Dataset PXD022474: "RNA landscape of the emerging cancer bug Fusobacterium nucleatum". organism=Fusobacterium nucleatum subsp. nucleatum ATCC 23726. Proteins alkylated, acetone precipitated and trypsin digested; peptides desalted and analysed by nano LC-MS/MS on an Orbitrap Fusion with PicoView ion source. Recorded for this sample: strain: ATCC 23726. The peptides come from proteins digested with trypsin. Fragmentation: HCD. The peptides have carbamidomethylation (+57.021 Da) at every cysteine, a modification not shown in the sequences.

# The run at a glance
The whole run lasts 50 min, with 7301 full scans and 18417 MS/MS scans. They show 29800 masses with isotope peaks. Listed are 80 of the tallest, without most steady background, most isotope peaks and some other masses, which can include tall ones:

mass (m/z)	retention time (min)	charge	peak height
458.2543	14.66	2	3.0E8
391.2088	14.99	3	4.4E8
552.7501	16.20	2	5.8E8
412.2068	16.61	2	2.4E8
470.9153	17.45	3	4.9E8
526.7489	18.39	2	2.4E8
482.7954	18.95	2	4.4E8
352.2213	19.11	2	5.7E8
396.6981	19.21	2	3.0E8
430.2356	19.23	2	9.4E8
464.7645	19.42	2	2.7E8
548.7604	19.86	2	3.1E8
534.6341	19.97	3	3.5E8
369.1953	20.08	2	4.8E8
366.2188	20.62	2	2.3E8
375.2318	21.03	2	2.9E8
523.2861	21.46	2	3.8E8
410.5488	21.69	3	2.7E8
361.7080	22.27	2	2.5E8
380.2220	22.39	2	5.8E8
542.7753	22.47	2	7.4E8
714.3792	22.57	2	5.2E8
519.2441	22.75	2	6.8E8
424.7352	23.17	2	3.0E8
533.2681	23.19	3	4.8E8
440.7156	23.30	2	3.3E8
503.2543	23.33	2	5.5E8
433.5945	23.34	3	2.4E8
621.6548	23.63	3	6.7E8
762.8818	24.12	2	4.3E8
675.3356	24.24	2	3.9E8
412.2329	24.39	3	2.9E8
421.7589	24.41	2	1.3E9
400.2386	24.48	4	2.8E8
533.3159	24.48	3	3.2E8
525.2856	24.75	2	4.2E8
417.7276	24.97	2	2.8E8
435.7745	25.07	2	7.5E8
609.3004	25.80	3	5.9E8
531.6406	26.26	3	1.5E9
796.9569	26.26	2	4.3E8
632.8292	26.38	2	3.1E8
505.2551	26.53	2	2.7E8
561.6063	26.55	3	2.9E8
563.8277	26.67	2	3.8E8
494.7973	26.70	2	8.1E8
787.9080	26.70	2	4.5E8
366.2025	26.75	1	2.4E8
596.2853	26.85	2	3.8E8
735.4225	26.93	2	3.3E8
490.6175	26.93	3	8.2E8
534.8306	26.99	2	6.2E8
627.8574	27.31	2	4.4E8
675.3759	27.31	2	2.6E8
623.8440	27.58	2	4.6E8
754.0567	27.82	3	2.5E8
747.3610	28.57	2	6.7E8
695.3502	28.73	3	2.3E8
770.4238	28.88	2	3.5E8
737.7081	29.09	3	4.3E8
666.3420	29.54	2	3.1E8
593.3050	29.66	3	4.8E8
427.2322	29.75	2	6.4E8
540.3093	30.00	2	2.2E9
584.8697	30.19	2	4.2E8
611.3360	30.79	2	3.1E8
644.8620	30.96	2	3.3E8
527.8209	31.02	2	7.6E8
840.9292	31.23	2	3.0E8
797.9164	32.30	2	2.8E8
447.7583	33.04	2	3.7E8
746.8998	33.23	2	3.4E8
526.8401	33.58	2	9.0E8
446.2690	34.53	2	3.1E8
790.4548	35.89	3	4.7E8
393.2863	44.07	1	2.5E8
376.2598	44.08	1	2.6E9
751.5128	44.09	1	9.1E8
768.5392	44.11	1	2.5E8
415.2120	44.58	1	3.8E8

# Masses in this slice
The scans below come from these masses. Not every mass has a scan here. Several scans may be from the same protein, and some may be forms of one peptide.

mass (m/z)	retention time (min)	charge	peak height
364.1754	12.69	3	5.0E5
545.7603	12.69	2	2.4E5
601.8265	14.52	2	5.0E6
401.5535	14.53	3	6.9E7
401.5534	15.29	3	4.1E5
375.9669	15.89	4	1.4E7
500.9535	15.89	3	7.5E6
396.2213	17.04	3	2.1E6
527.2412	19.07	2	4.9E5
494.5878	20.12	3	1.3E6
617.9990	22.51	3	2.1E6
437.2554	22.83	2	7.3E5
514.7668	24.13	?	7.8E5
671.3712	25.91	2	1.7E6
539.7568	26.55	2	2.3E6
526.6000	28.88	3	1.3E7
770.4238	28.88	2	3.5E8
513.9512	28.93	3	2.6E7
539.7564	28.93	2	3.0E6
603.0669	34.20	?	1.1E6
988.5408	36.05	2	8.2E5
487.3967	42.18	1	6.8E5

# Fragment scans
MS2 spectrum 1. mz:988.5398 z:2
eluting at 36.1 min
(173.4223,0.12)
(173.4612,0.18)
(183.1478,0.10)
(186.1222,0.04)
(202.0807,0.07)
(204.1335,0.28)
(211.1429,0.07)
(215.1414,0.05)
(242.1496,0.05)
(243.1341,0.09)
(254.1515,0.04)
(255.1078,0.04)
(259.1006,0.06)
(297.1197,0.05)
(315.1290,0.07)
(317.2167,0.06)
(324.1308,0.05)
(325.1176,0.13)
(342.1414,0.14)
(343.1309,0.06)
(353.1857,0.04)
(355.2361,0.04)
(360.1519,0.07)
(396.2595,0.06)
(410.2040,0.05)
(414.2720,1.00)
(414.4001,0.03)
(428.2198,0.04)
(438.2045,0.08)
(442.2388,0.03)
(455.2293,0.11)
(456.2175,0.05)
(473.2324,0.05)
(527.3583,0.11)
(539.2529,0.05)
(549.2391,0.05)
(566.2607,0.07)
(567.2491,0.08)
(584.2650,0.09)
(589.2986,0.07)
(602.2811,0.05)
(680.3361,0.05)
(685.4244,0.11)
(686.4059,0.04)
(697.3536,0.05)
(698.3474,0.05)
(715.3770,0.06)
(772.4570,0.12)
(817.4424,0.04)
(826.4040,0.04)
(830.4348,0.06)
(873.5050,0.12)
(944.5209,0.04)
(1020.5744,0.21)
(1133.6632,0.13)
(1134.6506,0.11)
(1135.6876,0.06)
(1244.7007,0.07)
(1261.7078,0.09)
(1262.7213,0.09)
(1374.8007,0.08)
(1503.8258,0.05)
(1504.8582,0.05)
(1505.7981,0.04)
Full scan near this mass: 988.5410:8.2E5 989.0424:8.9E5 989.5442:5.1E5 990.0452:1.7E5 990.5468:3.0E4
Fragment ions: 183.15 is internal-LP-CO | 186.12 is y2-H2O | 202.08 is b2 | 204.13 is y2 | 211.14 is internal-LP | 215.14 is internal-TL | 242.15 is internal-LQ | 243.13 is internal-LE | 259.10 is b3 | 317.22 is y3 | 342.14 is b4-H2O | 343.13 is b4-NH3 | 355.24 is internal-LQL | 360.15 is b4 | 396.26 is y4-H2O | 414.27 is y4 | 455.23 is b5-H2O | 456.22 is b5-NH3 | 473.23 is b5 | 527.36 is y5 | 584.27 is b6-H2O | 602.28 is b6 | 685.42 is y7 | 697.35 is b7-H2O | 698.35 is b7-NH3 | 772.46 is y8 | 826.40 is b8-NH3 | 873.51 is y9 | 1020.57 is y10 | 1133.66 is y11 | 1244.70 is y12-NH3 | 1261.71 is y12 | 1262.72 is y12 iso1 | 1374.80 is y13 | 1503.83 is y14
Putative peptide: SNGTLELQLFTSGTLPIGK - confident, 99%
Source protein: Bacterial extracellular solute-binding protein, family 7 (HMPREF0397_0438, D5RB53)

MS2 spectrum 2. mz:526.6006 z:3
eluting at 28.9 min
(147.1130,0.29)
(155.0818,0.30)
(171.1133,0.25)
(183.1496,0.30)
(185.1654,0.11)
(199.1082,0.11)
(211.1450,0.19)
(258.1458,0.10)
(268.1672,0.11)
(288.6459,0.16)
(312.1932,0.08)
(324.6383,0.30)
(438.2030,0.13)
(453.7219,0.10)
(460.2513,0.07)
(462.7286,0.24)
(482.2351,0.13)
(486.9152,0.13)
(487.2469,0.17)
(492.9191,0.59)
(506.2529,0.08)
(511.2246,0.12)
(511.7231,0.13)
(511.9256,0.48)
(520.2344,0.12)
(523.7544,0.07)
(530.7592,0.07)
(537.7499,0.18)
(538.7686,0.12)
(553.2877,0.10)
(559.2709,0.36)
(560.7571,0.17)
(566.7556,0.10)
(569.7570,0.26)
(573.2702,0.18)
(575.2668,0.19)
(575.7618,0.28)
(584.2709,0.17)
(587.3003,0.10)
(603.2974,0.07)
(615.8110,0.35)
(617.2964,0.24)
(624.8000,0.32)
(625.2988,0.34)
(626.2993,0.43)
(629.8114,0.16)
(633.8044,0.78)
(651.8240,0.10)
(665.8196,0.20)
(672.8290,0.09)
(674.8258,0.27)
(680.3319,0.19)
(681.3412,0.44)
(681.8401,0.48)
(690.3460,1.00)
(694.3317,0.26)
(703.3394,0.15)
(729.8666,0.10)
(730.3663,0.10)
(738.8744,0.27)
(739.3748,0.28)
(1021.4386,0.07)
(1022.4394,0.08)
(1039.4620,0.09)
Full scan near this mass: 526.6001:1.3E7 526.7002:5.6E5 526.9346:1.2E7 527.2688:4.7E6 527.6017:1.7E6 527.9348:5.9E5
Fragment ions: 147.11 is y1 | 171.11 is a2 | 183.15 is internal-PL-CO | 199.11 is b2 | 211.15 is internal-PL | 258.15 is y2-H2O | 312.19 is b3 | 492.92 is y13^3+ | 511.72 is y9-NH3^2+ | 575.27 is y10-H2O^2+ | 575.76 is y10-NH3^2+ | 584.27 is y10^2+ | 624.80 is y11-H2O^2+ | 625.30 is y11-H2O^2+ iso1 | 633.80 is y11^2+ | 681.34 is y12-H2O^2+ | 681.84 is y12-NH3^2+ | 690.35 is y12^2+ | 729.87 is y13-H2O^2+ | 730.37 is y13-NH3^2+ | 738.87 is y13^2+ | 739.37 is y13^2+ iso1 | 1022.44 is y9-NH3
Putative peptide: TPLVQDLNAQALEK with a calcium ion in place of two protons (+37.947 Da); the site is not settled - possible, 40%
Source protein: Bacterial extracellular solute-binding protein, family 7 (HMPREF0397_0438, D5RB53), if the peptide is right

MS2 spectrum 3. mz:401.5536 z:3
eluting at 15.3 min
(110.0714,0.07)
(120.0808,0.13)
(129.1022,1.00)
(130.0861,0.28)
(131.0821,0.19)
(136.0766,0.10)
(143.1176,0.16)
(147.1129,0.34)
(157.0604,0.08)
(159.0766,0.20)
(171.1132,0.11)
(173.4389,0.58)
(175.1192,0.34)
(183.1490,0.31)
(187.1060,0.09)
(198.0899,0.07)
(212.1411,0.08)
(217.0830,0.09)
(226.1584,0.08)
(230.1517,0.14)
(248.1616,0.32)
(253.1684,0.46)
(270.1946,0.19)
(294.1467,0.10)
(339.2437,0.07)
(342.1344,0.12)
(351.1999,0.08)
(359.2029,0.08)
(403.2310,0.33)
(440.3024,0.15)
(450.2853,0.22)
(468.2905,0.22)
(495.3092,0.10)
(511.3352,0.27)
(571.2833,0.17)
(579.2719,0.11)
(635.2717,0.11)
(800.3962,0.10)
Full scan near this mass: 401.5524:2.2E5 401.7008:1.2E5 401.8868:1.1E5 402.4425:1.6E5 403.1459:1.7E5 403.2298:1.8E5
Fragment ions: 129.10 is y1-H2O | 130.09 is y1-NH3 | 147.11 is y1 | 226.16 is b2 | 230.15 is y2-CH4SO | 294.15 is y2 | 339.24 is b3 | 635.27 is y5
Putative peptide: KPIKTPEDM(ox)K - probable, 90%
Source protein: Bacterial extracellular solute-binding protein, family 7 (HMPREF0397_0438, D5RB53)

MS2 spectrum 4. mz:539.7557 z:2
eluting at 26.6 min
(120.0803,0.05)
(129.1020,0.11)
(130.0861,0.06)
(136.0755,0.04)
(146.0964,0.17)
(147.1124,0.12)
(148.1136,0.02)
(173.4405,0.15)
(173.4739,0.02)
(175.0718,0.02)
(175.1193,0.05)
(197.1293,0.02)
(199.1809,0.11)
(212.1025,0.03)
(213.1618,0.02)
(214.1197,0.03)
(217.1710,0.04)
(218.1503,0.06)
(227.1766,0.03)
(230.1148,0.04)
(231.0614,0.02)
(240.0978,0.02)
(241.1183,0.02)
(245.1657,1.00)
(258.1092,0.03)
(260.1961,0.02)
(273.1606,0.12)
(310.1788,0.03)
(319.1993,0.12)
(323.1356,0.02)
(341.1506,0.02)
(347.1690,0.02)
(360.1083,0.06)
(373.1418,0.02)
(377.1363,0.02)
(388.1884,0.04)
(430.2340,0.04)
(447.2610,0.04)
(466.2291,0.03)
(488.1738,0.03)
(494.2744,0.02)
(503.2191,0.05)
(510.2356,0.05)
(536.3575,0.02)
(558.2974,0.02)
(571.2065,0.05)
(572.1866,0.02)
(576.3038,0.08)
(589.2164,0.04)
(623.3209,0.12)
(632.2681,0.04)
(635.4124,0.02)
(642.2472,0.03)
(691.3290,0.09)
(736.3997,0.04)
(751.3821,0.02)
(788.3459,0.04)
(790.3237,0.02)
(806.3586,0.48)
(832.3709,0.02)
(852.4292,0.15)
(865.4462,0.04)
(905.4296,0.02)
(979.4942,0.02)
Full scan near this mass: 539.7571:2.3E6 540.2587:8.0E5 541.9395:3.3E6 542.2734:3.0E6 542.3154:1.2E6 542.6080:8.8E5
Fragment ions: 120.08 is F immonium | 129.10 is y1-H2O | 130.09 is y1-NH3 | 146.10 is a1 | 147.11 is y1 | 212.10 is internal-QT-H2O | 218.15 is y2 | 230.11 is internal-QT | 231.06 is internal-DD | 240.10 is internal-EQ-H2O | 245.17 is a2 | 258.11 is internal-EQ | 273.16 is b2 | 319.20 is y3 | 360.11 is internal-DDE | 388.19 is b3 | 430.23 is y4-NH3 | 447.26 is y4 | 503.22 is b4 | 558.30 is y5-H2O | 576.30 is y5 | 632.27 is b5 | 691.33 is y6 | 788.35 is y7-H2O | 806.36 is y7 | 905.43 is y8
Putative peptide: (+26)-FVDDEQTAK - probable, 85%
Source protein: Bacterial extracellular solute-binding protein, family 7 (HMPREF0397_0438, D5RB53)

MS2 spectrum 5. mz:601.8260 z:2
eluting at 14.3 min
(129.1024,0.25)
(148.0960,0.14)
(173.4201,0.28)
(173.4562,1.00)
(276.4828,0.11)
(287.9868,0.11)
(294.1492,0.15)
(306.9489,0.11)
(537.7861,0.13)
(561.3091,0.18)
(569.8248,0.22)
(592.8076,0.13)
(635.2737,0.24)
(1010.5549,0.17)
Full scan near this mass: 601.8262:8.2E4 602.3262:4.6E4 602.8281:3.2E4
Fragment ions: 129.10 is y1-H2O | 294.15 is y2 | 537.79 is y9^2+ | 569.82 is parent-CH4SO^2+ | 635.27 is y5 | 1010.55 is y9-CH4SO
Putative peptide: KPIKTPEDM(ox)K - probable, 90%
Source protein: Bacterial extracellular solute-binding protein, family 7 (HMPREF0397_0438, D5RB53)

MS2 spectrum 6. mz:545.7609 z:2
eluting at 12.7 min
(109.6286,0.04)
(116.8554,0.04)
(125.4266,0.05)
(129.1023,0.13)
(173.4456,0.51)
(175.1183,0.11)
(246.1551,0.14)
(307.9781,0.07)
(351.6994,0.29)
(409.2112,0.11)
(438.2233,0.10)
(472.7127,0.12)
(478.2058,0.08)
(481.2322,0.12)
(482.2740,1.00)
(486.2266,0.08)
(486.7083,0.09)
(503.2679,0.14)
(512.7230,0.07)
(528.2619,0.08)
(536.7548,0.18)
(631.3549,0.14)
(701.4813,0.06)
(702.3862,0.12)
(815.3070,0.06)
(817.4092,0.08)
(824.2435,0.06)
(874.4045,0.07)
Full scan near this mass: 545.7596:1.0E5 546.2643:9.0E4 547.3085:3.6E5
Fragment ions: 175.12 is y1 | 246.16 is y2 | 351.70 is y6^2+ | 409.21 is y7^2+ | 481.23 is y9^2+ | 486.23 is y4-NH3 | 536.75 is parent-H2O^2+ | 631.35 is y5 | 702.39 is y6 | 817.41 is y7
Putative peptide: ESGDAKQEAR - confident, 99%
Source protein: Bacterial extracellular solute-binding protein, family 7 (HMPREF0397_0438, D5RB53)

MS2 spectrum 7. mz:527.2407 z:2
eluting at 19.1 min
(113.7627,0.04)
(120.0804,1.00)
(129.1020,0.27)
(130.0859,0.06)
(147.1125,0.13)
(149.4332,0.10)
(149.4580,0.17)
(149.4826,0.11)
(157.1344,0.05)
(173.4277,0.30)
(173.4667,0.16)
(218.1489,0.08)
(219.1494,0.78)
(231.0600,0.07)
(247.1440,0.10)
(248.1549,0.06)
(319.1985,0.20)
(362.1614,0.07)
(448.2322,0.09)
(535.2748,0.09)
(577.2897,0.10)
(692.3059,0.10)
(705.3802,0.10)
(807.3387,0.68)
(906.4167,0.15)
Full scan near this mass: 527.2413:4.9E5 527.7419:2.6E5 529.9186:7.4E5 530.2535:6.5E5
Relative to scan 4, this peptide measures about 25.03 Da lighter. Recurring here: that scan's y1, y2 and y3.
Fragment ions: 120.08 is F immonium | 129.10 is y1-H2O | 130.09 is y1-NH3 | 147.11 is y1 | 218.15 is y2 | 219.15 is a2 | 231.06 is internal-DD | 247.14 is b2 | 319.20 is y3 | 448.23 is y4 | 577.29 is y5 | 692.31 is y6 | 807.34 is y7 | 906.42 is y8
Putative peptide: FVDDEQ(deam)TAK - confident, 98%
Source protein: Bacterial extracellular solute-binding protein, family 7 (HMPREF0397_0438, D5RB53)

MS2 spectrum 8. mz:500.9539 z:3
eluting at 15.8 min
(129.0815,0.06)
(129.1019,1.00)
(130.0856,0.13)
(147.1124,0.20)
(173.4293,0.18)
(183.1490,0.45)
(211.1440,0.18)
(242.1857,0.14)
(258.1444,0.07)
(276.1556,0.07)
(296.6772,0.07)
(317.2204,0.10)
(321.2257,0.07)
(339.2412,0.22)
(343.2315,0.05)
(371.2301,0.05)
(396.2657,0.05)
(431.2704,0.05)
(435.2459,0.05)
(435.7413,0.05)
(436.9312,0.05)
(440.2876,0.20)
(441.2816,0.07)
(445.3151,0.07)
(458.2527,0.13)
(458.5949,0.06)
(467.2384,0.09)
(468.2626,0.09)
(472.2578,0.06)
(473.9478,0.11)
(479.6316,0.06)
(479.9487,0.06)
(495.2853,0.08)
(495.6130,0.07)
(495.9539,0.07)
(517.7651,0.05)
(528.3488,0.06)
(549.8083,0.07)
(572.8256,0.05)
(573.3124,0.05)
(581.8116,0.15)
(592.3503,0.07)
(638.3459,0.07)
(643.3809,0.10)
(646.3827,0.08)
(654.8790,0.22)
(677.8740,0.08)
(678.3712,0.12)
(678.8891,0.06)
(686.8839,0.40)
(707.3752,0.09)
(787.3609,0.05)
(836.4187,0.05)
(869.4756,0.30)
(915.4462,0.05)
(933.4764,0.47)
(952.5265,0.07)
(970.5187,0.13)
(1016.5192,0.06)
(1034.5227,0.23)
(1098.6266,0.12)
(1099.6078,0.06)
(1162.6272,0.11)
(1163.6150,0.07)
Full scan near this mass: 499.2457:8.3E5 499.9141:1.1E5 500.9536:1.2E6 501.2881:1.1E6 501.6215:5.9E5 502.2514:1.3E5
Relative to scan 3, this peptide measures about 298.20 Da heavier. The peaks in common include that scan's b3 and y1. Shifted by that mass: scan 3's y2 to 592.35 (y5 here), y5 to 933.48 (y8 here).
Fragment ions: 129.10 is y1-H2O | 130.09 is y1-NH3 | 147.11 is y1 | 242.19 is y2-H2O | 296.68 is y5^2+ | 317.22 is y3 | 321.23 is b3-H2O | 339.24 is b3 | 440.29 is internal-PIKT | 445.32 is y4 | 458.25 is y12^3+ | 467.24 is y8^2+ | 495.29 is parent-NH3^3+ | 517.77 is y9^2+ | 528.35 is y5-CH4SO | 581.81 is y10^2+ | 592.35 is y5 | 638.35 is y11^2+ | 643.38 is y6-CH4SO | 654.88 is y12-CH4SO^2+ | 677.87 is b12^2+ | 678.37 is y12-NH3^2+ | 686.88 is y12^2+ | 707.38 is y6 | 836.42 is y7 | 869.48 is y8-CH4SO | 915.45 is y8-H2O | 933.48 is y8 | 970.52 is y9-CH4SO | 1016.52 is y9-H2O | 1034.52 is y9 | 1162.63 is y10
Putative peptide: KPIKTPEDM(ox)KGLK - confident, 99%
Source protein: Bacterial extracellular solute-binding protein, family 7 (HMPREF0397_0438, D5RB53)

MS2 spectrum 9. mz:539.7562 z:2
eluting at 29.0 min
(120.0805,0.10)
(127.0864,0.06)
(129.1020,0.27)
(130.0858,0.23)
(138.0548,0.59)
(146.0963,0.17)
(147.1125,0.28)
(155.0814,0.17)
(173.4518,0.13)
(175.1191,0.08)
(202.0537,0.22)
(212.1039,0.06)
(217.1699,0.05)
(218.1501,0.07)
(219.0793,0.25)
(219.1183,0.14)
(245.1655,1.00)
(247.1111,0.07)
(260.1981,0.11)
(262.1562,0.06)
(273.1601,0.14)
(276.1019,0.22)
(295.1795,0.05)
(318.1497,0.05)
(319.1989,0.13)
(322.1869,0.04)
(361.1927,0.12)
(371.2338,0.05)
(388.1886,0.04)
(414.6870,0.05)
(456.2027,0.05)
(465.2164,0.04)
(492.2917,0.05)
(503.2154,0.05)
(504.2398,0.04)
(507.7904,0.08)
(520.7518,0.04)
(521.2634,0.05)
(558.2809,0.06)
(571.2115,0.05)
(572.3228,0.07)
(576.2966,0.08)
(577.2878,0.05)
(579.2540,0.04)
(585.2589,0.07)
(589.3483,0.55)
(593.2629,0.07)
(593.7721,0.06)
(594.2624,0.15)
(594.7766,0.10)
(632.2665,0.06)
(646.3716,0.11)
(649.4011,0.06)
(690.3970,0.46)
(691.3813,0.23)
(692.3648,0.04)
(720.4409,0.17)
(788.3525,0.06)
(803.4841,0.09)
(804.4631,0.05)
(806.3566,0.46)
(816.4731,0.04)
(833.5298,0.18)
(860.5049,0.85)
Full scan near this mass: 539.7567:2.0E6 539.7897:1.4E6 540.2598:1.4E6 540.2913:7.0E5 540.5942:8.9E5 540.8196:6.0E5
The same precursor as scan 4, but 2 min later. The peaks in common include scan 4's b3, b4, b5, y1, y2, y3, y5 and y7.
Fragment ions: 120.08 is F immonium | 129.10 is y1-H2O | 130.09 is y1-NH3 | 146.10 is a1 | 147.11 is y1 | 218.15 is y2 | 245.17 is a2 | 273.16 is b2 | 319.20 is y3 | 388.19 is b3 | 503.22 is b4 | 558.28 is y5-H2O | 576.30 is y5 | 632.27 is b5 | 788.35 is y7-H2O | 806.36 is y7
Putative peptide: (+26)-FVDDEQTAK - likely, 75%
Source protein: Bacterial extracellular solute-binding protein, family 7 (HMPREF0397_0438, D5RB53), if the peptide is right

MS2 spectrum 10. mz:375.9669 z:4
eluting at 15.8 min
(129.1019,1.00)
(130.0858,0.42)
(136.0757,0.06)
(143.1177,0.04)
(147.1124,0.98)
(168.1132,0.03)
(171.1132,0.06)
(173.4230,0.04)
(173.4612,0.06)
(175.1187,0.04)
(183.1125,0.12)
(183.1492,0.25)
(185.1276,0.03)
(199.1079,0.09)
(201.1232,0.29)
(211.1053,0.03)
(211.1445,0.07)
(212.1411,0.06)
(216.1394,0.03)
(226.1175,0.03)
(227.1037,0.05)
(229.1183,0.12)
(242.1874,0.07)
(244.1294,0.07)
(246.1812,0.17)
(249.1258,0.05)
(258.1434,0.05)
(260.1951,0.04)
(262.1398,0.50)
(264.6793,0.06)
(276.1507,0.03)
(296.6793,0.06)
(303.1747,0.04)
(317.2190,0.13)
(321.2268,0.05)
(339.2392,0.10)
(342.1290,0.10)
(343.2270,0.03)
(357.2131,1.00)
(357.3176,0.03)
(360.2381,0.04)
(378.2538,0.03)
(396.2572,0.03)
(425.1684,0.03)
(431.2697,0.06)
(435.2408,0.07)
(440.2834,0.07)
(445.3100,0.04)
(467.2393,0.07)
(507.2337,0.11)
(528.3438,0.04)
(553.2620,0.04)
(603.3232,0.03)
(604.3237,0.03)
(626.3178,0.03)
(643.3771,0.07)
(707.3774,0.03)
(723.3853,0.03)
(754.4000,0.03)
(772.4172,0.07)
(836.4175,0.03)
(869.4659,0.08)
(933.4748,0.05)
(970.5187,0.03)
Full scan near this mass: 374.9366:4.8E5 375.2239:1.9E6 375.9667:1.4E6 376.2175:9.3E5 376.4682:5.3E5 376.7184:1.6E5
The same neutral mass as scan 8, at another charge and at about the same time. Recurring here: scan 8's y1, y3, y4, y5^2+, y6, y7, y8 and y8^2+.
Fragment ions: 129.10 is y1-H2O | 130.09 is y1-NH3 | 147.11 is y1 | 242.19 is y2-H2O | 260.20 is y2 | 264.68 is y5-CH4SO^2+ | 296.68 is y5^2+ | 317.22 is y3 | 321.23 is b3-H2O | 339.24 is b3 | 342.13 is internal-PED | 435.24 is y8-CH4SO^2+ | 440.28 is internal-PIKT | 445.31 is y4 | 467.24 is y8^2+ | 643.38 is y6-CH4SO | 707.38 is y6 | 772.42 is y7-CH4SO | 836.42 is y7 | 933.47 is y8 | 970.52 is y9-CH4SO
Putative peptide: KPIKTPEDM(ox)KGLK - confident, 99%
Source protein: Bacterial extracellular solute-binding protein, family 7 (HMPREF0397_0438, D5RB53)

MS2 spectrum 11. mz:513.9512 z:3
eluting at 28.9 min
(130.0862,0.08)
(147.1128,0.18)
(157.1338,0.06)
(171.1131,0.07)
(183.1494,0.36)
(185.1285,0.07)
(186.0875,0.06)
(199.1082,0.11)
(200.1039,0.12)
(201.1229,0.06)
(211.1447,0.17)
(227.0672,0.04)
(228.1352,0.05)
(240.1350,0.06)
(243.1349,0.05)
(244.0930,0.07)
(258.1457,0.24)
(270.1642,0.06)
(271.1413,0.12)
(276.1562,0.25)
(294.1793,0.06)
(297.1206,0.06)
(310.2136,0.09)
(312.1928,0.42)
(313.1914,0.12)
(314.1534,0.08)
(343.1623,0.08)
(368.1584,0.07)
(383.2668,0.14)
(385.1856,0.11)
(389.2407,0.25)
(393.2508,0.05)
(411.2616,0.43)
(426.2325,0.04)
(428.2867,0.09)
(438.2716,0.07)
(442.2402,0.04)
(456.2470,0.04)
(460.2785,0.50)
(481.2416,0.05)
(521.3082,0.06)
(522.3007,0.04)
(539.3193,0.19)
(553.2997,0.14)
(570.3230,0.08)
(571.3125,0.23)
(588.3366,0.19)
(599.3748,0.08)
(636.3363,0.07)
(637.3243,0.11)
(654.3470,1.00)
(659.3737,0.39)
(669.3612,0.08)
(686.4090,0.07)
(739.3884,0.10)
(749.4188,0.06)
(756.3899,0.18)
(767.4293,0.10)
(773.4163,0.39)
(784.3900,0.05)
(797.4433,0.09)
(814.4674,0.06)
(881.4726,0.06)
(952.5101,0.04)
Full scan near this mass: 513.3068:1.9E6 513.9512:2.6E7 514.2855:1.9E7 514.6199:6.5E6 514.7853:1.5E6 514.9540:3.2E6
Fragment ions: 130.09 is y1-NH3 | 147.11 is y1 | 157.13 is internal-AL-CO | 171.11 is a2 | 183.15 is internal-PL-CO | 185.13 is internal-AL | 186.09 is internal-NA | 199.11 is b2 | 200.10 is internal-AQ | 211.14 is internal-PL | 228.14 is internal-VQ | 243.13 is internal-LE | 244.09 is internal-QD | 258.15 is y2-H2O | 271.14 is internal-AQA | 276.16 is y2 | 294.18 is b3-H2O | 310.21 is internal-PLV | 312.19 is b3 | 343.16 is internal-VQD | 383.27 is a4 | 385.19 is internal-NAQA | 389.24 is y3 | 393.25 is b4-H2O | 411.26 is b4 | 438.27 is internal-PLVQ | 456.25 is internal-LVQD | 460.28 is y4 | 521.31 is b5-H2O | 539.32 is b5 | 553.30 is internal-PLVQD | 570.32 is y5-H2O | 571.31 is y5-NH3 | 588.34 is y5 | 636.34 is b6-H2O | 637.32 is b6-NH3 | 654.35 is b6 | 659.37 is y6 | 749.42 is b7-H2O | 756.39 is y7-NH3 | 767.43 is b7 | 773.42 is y7 | 881.47 is b8 | 952.51 is b9
Putative peptide: TPLVQDLNAQALEK - confident, 98%
Source protein: Bacterial extracellular solute-binding protein, family 7 (HMPREF0397_0438, D5RB53)

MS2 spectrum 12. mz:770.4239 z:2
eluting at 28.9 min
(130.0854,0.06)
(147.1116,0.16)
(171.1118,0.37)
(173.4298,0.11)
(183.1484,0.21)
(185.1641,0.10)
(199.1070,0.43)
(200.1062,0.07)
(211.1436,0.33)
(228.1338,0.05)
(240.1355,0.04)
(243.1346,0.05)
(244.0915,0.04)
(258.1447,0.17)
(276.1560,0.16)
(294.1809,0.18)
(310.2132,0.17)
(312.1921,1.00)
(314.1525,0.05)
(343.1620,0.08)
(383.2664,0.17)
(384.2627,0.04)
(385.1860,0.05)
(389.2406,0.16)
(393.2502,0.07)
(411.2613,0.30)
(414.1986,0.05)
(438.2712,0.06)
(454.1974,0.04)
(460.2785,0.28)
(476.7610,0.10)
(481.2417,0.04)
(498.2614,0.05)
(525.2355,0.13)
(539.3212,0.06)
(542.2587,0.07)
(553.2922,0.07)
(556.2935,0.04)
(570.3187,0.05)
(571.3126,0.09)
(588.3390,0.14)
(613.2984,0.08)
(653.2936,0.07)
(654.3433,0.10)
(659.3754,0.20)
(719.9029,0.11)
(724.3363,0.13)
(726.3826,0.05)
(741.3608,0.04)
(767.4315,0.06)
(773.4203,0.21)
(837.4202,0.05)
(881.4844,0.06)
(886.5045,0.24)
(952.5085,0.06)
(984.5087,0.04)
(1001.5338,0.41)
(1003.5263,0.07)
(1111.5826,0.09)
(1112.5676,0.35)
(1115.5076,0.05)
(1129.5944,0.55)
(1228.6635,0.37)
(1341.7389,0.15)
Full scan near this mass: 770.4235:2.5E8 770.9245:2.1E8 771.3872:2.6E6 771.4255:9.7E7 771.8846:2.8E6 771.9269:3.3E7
Same neutral mass as scan 11, at another charge and at about the same time. Recurring here: that scan's b9, y1, y2, y3, y4, y5, y6 and y7.
Fragment ions: 130.09 is y1-NH3 | 147.11 is y1 | 171.11 is a2 | 183.15 is internal-PL-CO | 199.11 is b2 | 211.14 is internal-PL | 228.13 is internal-VQ | 243.13 is internal-LE | 244.09 is internal-QD | 258.14 is y2-H2O | 276.16 is y2 | 294.18 is b3-H2O | 310.21 is internal-PLV | 312.19 is b3 | 343.16 is internal-VQD | 383.27 is a4 | 385.19 is internal-NAQA | 389.24 is y3 | 393.25 is b4-H2O | 411.26 is b4 | 414.20 is internal-DLNA | 438.27 is internal-PLVQ | 460.28 is y4 | 539.32 is b5 | 556.29 is y10-H2O^2+ | 570.32 is y5-H2O | 571.31 is y5-NH3 | 588.34 is y5 | 654.34 is b6 | 659.38 is y6 | 719.90 is y13^2+ | 767.43 is b7 | 773.42 is y7 | 881.48 is b8 | 886.50 is y8 | 952.51 is b9 | 984.51 is y9-NH3 | 1001.53 is y9 | 1111.58 is y10-H2O | 1112.57 is y10-NH3 | 1129.59 is y10 | 1228.66 is y11 | 1341.74 is y12
Putative peptide: TPLVQDLNAQALEK - confident, 99%
Source protein: Bacterial extracellular solute-binding protein, family 7 (HMPREF0397_0438, D5RB53)

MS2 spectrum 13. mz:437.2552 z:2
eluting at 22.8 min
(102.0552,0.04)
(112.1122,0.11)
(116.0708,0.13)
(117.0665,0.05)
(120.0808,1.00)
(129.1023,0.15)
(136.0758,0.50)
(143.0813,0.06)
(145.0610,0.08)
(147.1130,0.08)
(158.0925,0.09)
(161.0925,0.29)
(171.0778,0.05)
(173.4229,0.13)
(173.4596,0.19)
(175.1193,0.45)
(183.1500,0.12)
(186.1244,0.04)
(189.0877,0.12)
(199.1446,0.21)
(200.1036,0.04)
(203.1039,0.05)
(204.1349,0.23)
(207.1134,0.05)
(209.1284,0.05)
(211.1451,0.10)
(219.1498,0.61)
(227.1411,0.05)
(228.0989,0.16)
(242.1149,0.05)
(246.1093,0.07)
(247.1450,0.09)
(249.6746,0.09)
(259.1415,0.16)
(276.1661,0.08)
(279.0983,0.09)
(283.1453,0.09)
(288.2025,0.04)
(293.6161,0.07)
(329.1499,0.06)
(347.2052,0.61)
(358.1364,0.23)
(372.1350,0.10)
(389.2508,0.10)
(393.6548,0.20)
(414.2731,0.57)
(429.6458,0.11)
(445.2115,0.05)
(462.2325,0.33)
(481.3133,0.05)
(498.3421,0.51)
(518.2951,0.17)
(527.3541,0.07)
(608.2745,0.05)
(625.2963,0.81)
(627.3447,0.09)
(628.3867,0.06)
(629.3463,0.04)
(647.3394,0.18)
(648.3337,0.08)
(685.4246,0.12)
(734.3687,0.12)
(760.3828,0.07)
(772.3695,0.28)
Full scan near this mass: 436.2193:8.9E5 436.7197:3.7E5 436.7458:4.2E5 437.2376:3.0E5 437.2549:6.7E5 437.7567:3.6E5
Compared with scan 1, the neutral mass is about 1102.57 Da lighter. Shared peaks include that scan's y2, y4, y5 and y7.
Fragment ions: 129.10 is y1-H2O | 147.11 is y1 | 161.09 is a2 | 171.08 is b2-H2O | 186.12 is y2-H2O | 189.09 is b2 | 204.13 is y2 | 228.10 is b3-H2O | 246.11 is b3 | 329.15 is b4-H2O | 414.27 is y4 | 527.35 is y5 | 685.42 is y7
Putative peptide: TSGTLPIGK - confident, 99%
Source protein: Bacterial extracellular solute-binding protein, family 7 (HMPREF0397_0438, D5RB53)

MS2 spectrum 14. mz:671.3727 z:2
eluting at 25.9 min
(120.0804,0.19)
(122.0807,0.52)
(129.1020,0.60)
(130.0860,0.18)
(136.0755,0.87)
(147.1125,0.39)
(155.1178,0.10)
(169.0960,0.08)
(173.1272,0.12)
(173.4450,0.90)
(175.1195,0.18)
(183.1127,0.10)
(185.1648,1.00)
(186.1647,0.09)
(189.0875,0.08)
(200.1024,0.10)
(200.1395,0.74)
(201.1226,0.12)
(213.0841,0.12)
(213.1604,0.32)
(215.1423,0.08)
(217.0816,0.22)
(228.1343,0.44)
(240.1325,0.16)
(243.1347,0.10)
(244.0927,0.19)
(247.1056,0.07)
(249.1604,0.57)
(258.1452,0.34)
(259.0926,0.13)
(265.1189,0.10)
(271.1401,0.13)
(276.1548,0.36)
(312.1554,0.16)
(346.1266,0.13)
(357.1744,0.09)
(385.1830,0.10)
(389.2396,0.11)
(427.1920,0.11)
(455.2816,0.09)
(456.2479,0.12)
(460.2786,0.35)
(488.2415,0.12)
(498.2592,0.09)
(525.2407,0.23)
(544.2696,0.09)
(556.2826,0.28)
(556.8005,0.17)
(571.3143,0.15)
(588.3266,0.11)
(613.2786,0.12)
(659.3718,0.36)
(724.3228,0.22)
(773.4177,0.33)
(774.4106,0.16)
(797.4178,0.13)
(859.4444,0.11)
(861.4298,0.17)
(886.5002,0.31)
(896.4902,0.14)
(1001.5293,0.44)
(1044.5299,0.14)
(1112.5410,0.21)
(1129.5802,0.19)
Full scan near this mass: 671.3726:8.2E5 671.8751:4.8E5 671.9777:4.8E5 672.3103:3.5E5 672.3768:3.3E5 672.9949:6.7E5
Relative to scan 11, the neutral mass is about 198.10 Da lighter. Shared peaks include that scan's y1, y2, y3, y4, y5, y6 and y7. Shifted by that mass: scan 11's b4 to 213.16 (b2 here), b6 to 456.25 (b4 here).
Fragment ions: 129.10 is y1-H2O | 130.09 is y1-NH3 | 147.11 is y1 | 185.16 is a2 | 213.16 is b2 | 258.15 is y2-H2O | 271.14 is internal-AQA | 276.15 is y2 | 357.17 is internal-QDL | 385.18 is internal-NAQA | 389.24 is y3 | 456.25 is b4 | 460.28 is y4 | 556.28 is y10-H2O^2+ | 571.31 is y5-NH3 | 588.33 is y5 | 659.37 is y6 | 773.42 is y7 | 886.50 is y8 | 1001.53 is y9 | 1112.54 is y10-NH3 | 1129.58 is y10
Putative peptide: LVQDLNAQALEK - confident, 99%
Source protein: Bacterial extracellular solute-binding protein, family 7 (HMPREF0397_0438, D5RB53)

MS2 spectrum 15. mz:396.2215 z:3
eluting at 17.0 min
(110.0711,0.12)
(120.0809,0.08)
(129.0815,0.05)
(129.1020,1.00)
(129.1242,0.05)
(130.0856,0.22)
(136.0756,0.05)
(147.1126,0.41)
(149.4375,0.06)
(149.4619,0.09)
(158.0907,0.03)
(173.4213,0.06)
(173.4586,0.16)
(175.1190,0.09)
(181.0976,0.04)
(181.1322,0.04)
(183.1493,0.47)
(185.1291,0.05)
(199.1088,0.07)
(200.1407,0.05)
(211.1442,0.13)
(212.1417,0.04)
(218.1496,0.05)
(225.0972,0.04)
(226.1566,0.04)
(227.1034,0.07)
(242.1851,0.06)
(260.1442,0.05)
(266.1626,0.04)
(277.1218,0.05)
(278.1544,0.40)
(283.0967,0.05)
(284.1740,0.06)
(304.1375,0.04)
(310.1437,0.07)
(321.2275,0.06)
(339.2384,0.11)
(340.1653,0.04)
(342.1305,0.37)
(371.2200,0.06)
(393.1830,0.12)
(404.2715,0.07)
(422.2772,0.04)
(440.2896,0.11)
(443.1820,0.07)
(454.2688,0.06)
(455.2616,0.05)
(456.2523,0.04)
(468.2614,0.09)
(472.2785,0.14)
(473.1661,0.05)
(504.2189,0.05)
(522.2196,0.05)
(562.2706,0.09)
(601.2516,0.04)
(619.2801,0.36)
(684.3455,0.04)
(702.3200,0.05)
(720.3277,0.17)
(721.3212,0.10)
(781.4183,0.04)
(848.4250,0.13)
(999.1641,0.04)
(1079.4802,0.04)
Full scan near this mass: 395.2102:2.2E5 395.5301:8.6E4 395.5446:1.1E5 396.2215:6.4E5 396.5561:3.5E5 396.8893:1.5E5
Against scan 3, the neutral mass is about 16.00 Da lighter. Recurring here: scan 3's b2, b3 and y1. Moved by the same mass: that scan's y2 to 278.15, y5 to 619.28.
Fragment ions: 129.10 is y1-H2O | 130.09 is y1-NH3 | 147.11 is y1 | 226.16 is b2 | 260.14 is y2-H2O | 278.15 is y2 | 310.14 is y5^2+ | 321.23 is b3-H2O | 339.24 is b3 | 342.13 is internal-PED | 393.18 is y3 | 440.29 is internal-PIKT | 443.18 is internal-TPED | 455.26 is b8^2+ | 504.22 is y4-H2O | 619.28 is y5 | 702.32 is y6-H2O | 720.33 is y6 | 848.43 is y7
Putative peptide: KPIKTPEDMK - confident, 99%
Source protein: Bacterial extracellular solute-binding protein, family 7 (HMPREF0397_0438, D5RB53)

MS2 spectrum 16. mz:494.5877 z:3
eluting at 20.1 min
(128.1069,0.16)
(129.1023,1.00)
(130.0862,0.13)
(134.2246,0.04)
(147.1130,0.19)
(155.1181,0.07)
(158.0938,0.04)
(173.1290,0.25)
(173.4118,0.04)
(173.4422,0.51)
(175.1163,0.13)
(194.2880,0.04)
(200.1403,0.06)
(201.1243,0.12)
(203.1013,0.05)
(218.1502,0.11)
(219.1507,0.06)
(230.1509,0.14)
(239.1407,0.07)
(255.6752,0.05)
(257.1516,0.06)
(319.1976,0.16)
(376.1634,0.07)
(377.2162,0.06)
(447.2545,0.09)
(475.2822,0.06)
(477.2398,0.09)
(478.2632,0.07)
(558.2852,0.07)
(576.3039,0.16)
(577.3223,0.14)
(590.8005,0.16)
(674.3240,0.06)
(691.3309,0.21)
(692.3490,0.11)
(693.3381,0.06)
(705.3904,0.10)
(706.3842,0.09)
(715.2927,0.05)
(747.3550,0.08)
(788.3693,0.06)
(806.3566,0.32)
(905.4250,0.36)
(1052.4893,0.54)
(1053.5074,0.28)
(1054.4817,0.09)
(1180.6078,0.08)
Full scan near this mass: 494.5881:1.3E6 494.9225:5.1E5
Relative to scan 4, the neutral mass is about 403.24 Da heavier. Recurring here: that scan's y1, y2, y3, y4, y5, y6, y7 and y8.
Fragment ions: 129.10 is y1-H2O | 130.09 is y1-NH3 | 147.11 is y1 | 173.13 is a2 | 200.14 is y2-H2O | 201.12 is b2 | 203.10 is internal-TT | 218.15 is y2 | 230.15 is internal-TK | 319.20 is y3 | 447.25 is y4 | 558.29 is y5-H2O | 576.30 is y5 | 590.80 is y10^2+ | 691.33 is y6 | 806.36 is y7 | 905.43 is y8 | 1052.49 is y9 | 1180.61 is y10
Putative peptide: VTTKFVDDEQTAK - confident, 99%
Source protein: Bacterial extracellular solute-binding protein, family 7 (HMPREF0397_0438, D5RB53)

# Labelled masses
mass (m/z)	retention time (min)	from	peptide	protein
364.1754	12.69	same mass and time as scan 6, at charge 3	ESGDAKQEAR	Bacterial extracellular solute-binding protein, family 7 (D5RB53)
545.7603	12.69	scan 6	ESGDAKQEAR	Bacterial extracellular solute-binding protein, family 7 (D5RB53)
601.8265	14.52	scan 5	KPIKTPEDM(ox)K	Bacterial extracellular solute-binding protein, family 7 (D5RB53)
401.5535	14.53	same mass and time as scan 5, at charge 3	KPIKTPEDM(ox)K	Bacterial extracellular solute-binding protein, family 7 (D5RB53)
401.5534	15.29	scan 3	KPIKTPEDM(ox)K	Bacterial extracellular solute-binding protein, family 7 (D5RB53)
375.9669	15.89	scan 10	KPIKTPEDM(ox)KGLK	Bacterial extracellular solute-binding protein, family 7 (D5RB53)
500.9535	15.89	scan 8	KPIKTPEDM(ox)KGLK	Bacterial extracellular solute-binding protein, family 7 (D5RB53)
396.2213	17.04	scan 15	KPIKTPEDMK	Bacterial extracellular solute-binding protein, family 7 (D5RB53)
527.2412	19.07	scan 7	FVDDEQ(deam)TAK	Bacterial extracellular solute-binding protein, family 7 (D5RB53)
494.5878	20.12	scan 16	VTTKFVDDEQTAK	Bacterial extracellular solute-binding protein, family 7 (D5RB53)
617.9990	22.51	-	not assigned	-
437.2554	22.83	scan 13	TSGTLPIGK	Bacterial extracellular solute-binding protein, family 7 (D5RB53)
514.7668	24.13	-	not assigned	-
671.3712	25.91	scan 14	LVQDLNAQALEK	Bacterial extracellular solute-binding protein, family 7 (D5RB53)
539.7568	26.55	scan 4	(+26)-FVDDEQTAK	Bacterial extracellular solute-binding protein, family 7 (D5RB53)
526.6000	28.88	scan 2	TPLVQDLNAQALEK, carrying a calcium ion in place of two protons (+37.947 Da) at an undetermined site (only a guess)	Bacterial extracellular solute-binding protein, family 7 (D5RB53), if the peptide is right
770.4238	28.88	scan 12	TPLVQDLNAQALEK	Bacterial extracellular solute-binding protein, family 7 (D5RB53)
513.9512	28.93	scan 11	TPLVQDLNAQALEK	Bacterial extracellular solute-binding protein, family 7 (D5RB53)
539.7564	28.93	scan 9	(+26)-FVDDEQTAK (uncertain)	Bacterial extracellular solute-binding protein, family 7 (D5RB53), if the peptide is right
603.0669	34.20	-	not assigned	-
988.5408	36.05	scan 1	SNGTLELQLFTSGTLPIGK	Bacterial extracellular solute-binding protein, family 7 (D5RB53)
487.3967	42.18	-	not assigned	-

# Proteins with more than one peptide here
- Scans 1, 3, 4, 5, 6, 7, 8, 10, 11, 12, 13, 14, 15 and 16: 9 peptides of Bacterial extracellular solute-binding protein, family 7 (HMPREF0397_0438, D5RB53). These scans cover residues 30-39, 43-55, 68-86, 135-148 and 168-180 of its 347 residues. Scans 2 and 9 may belong here too.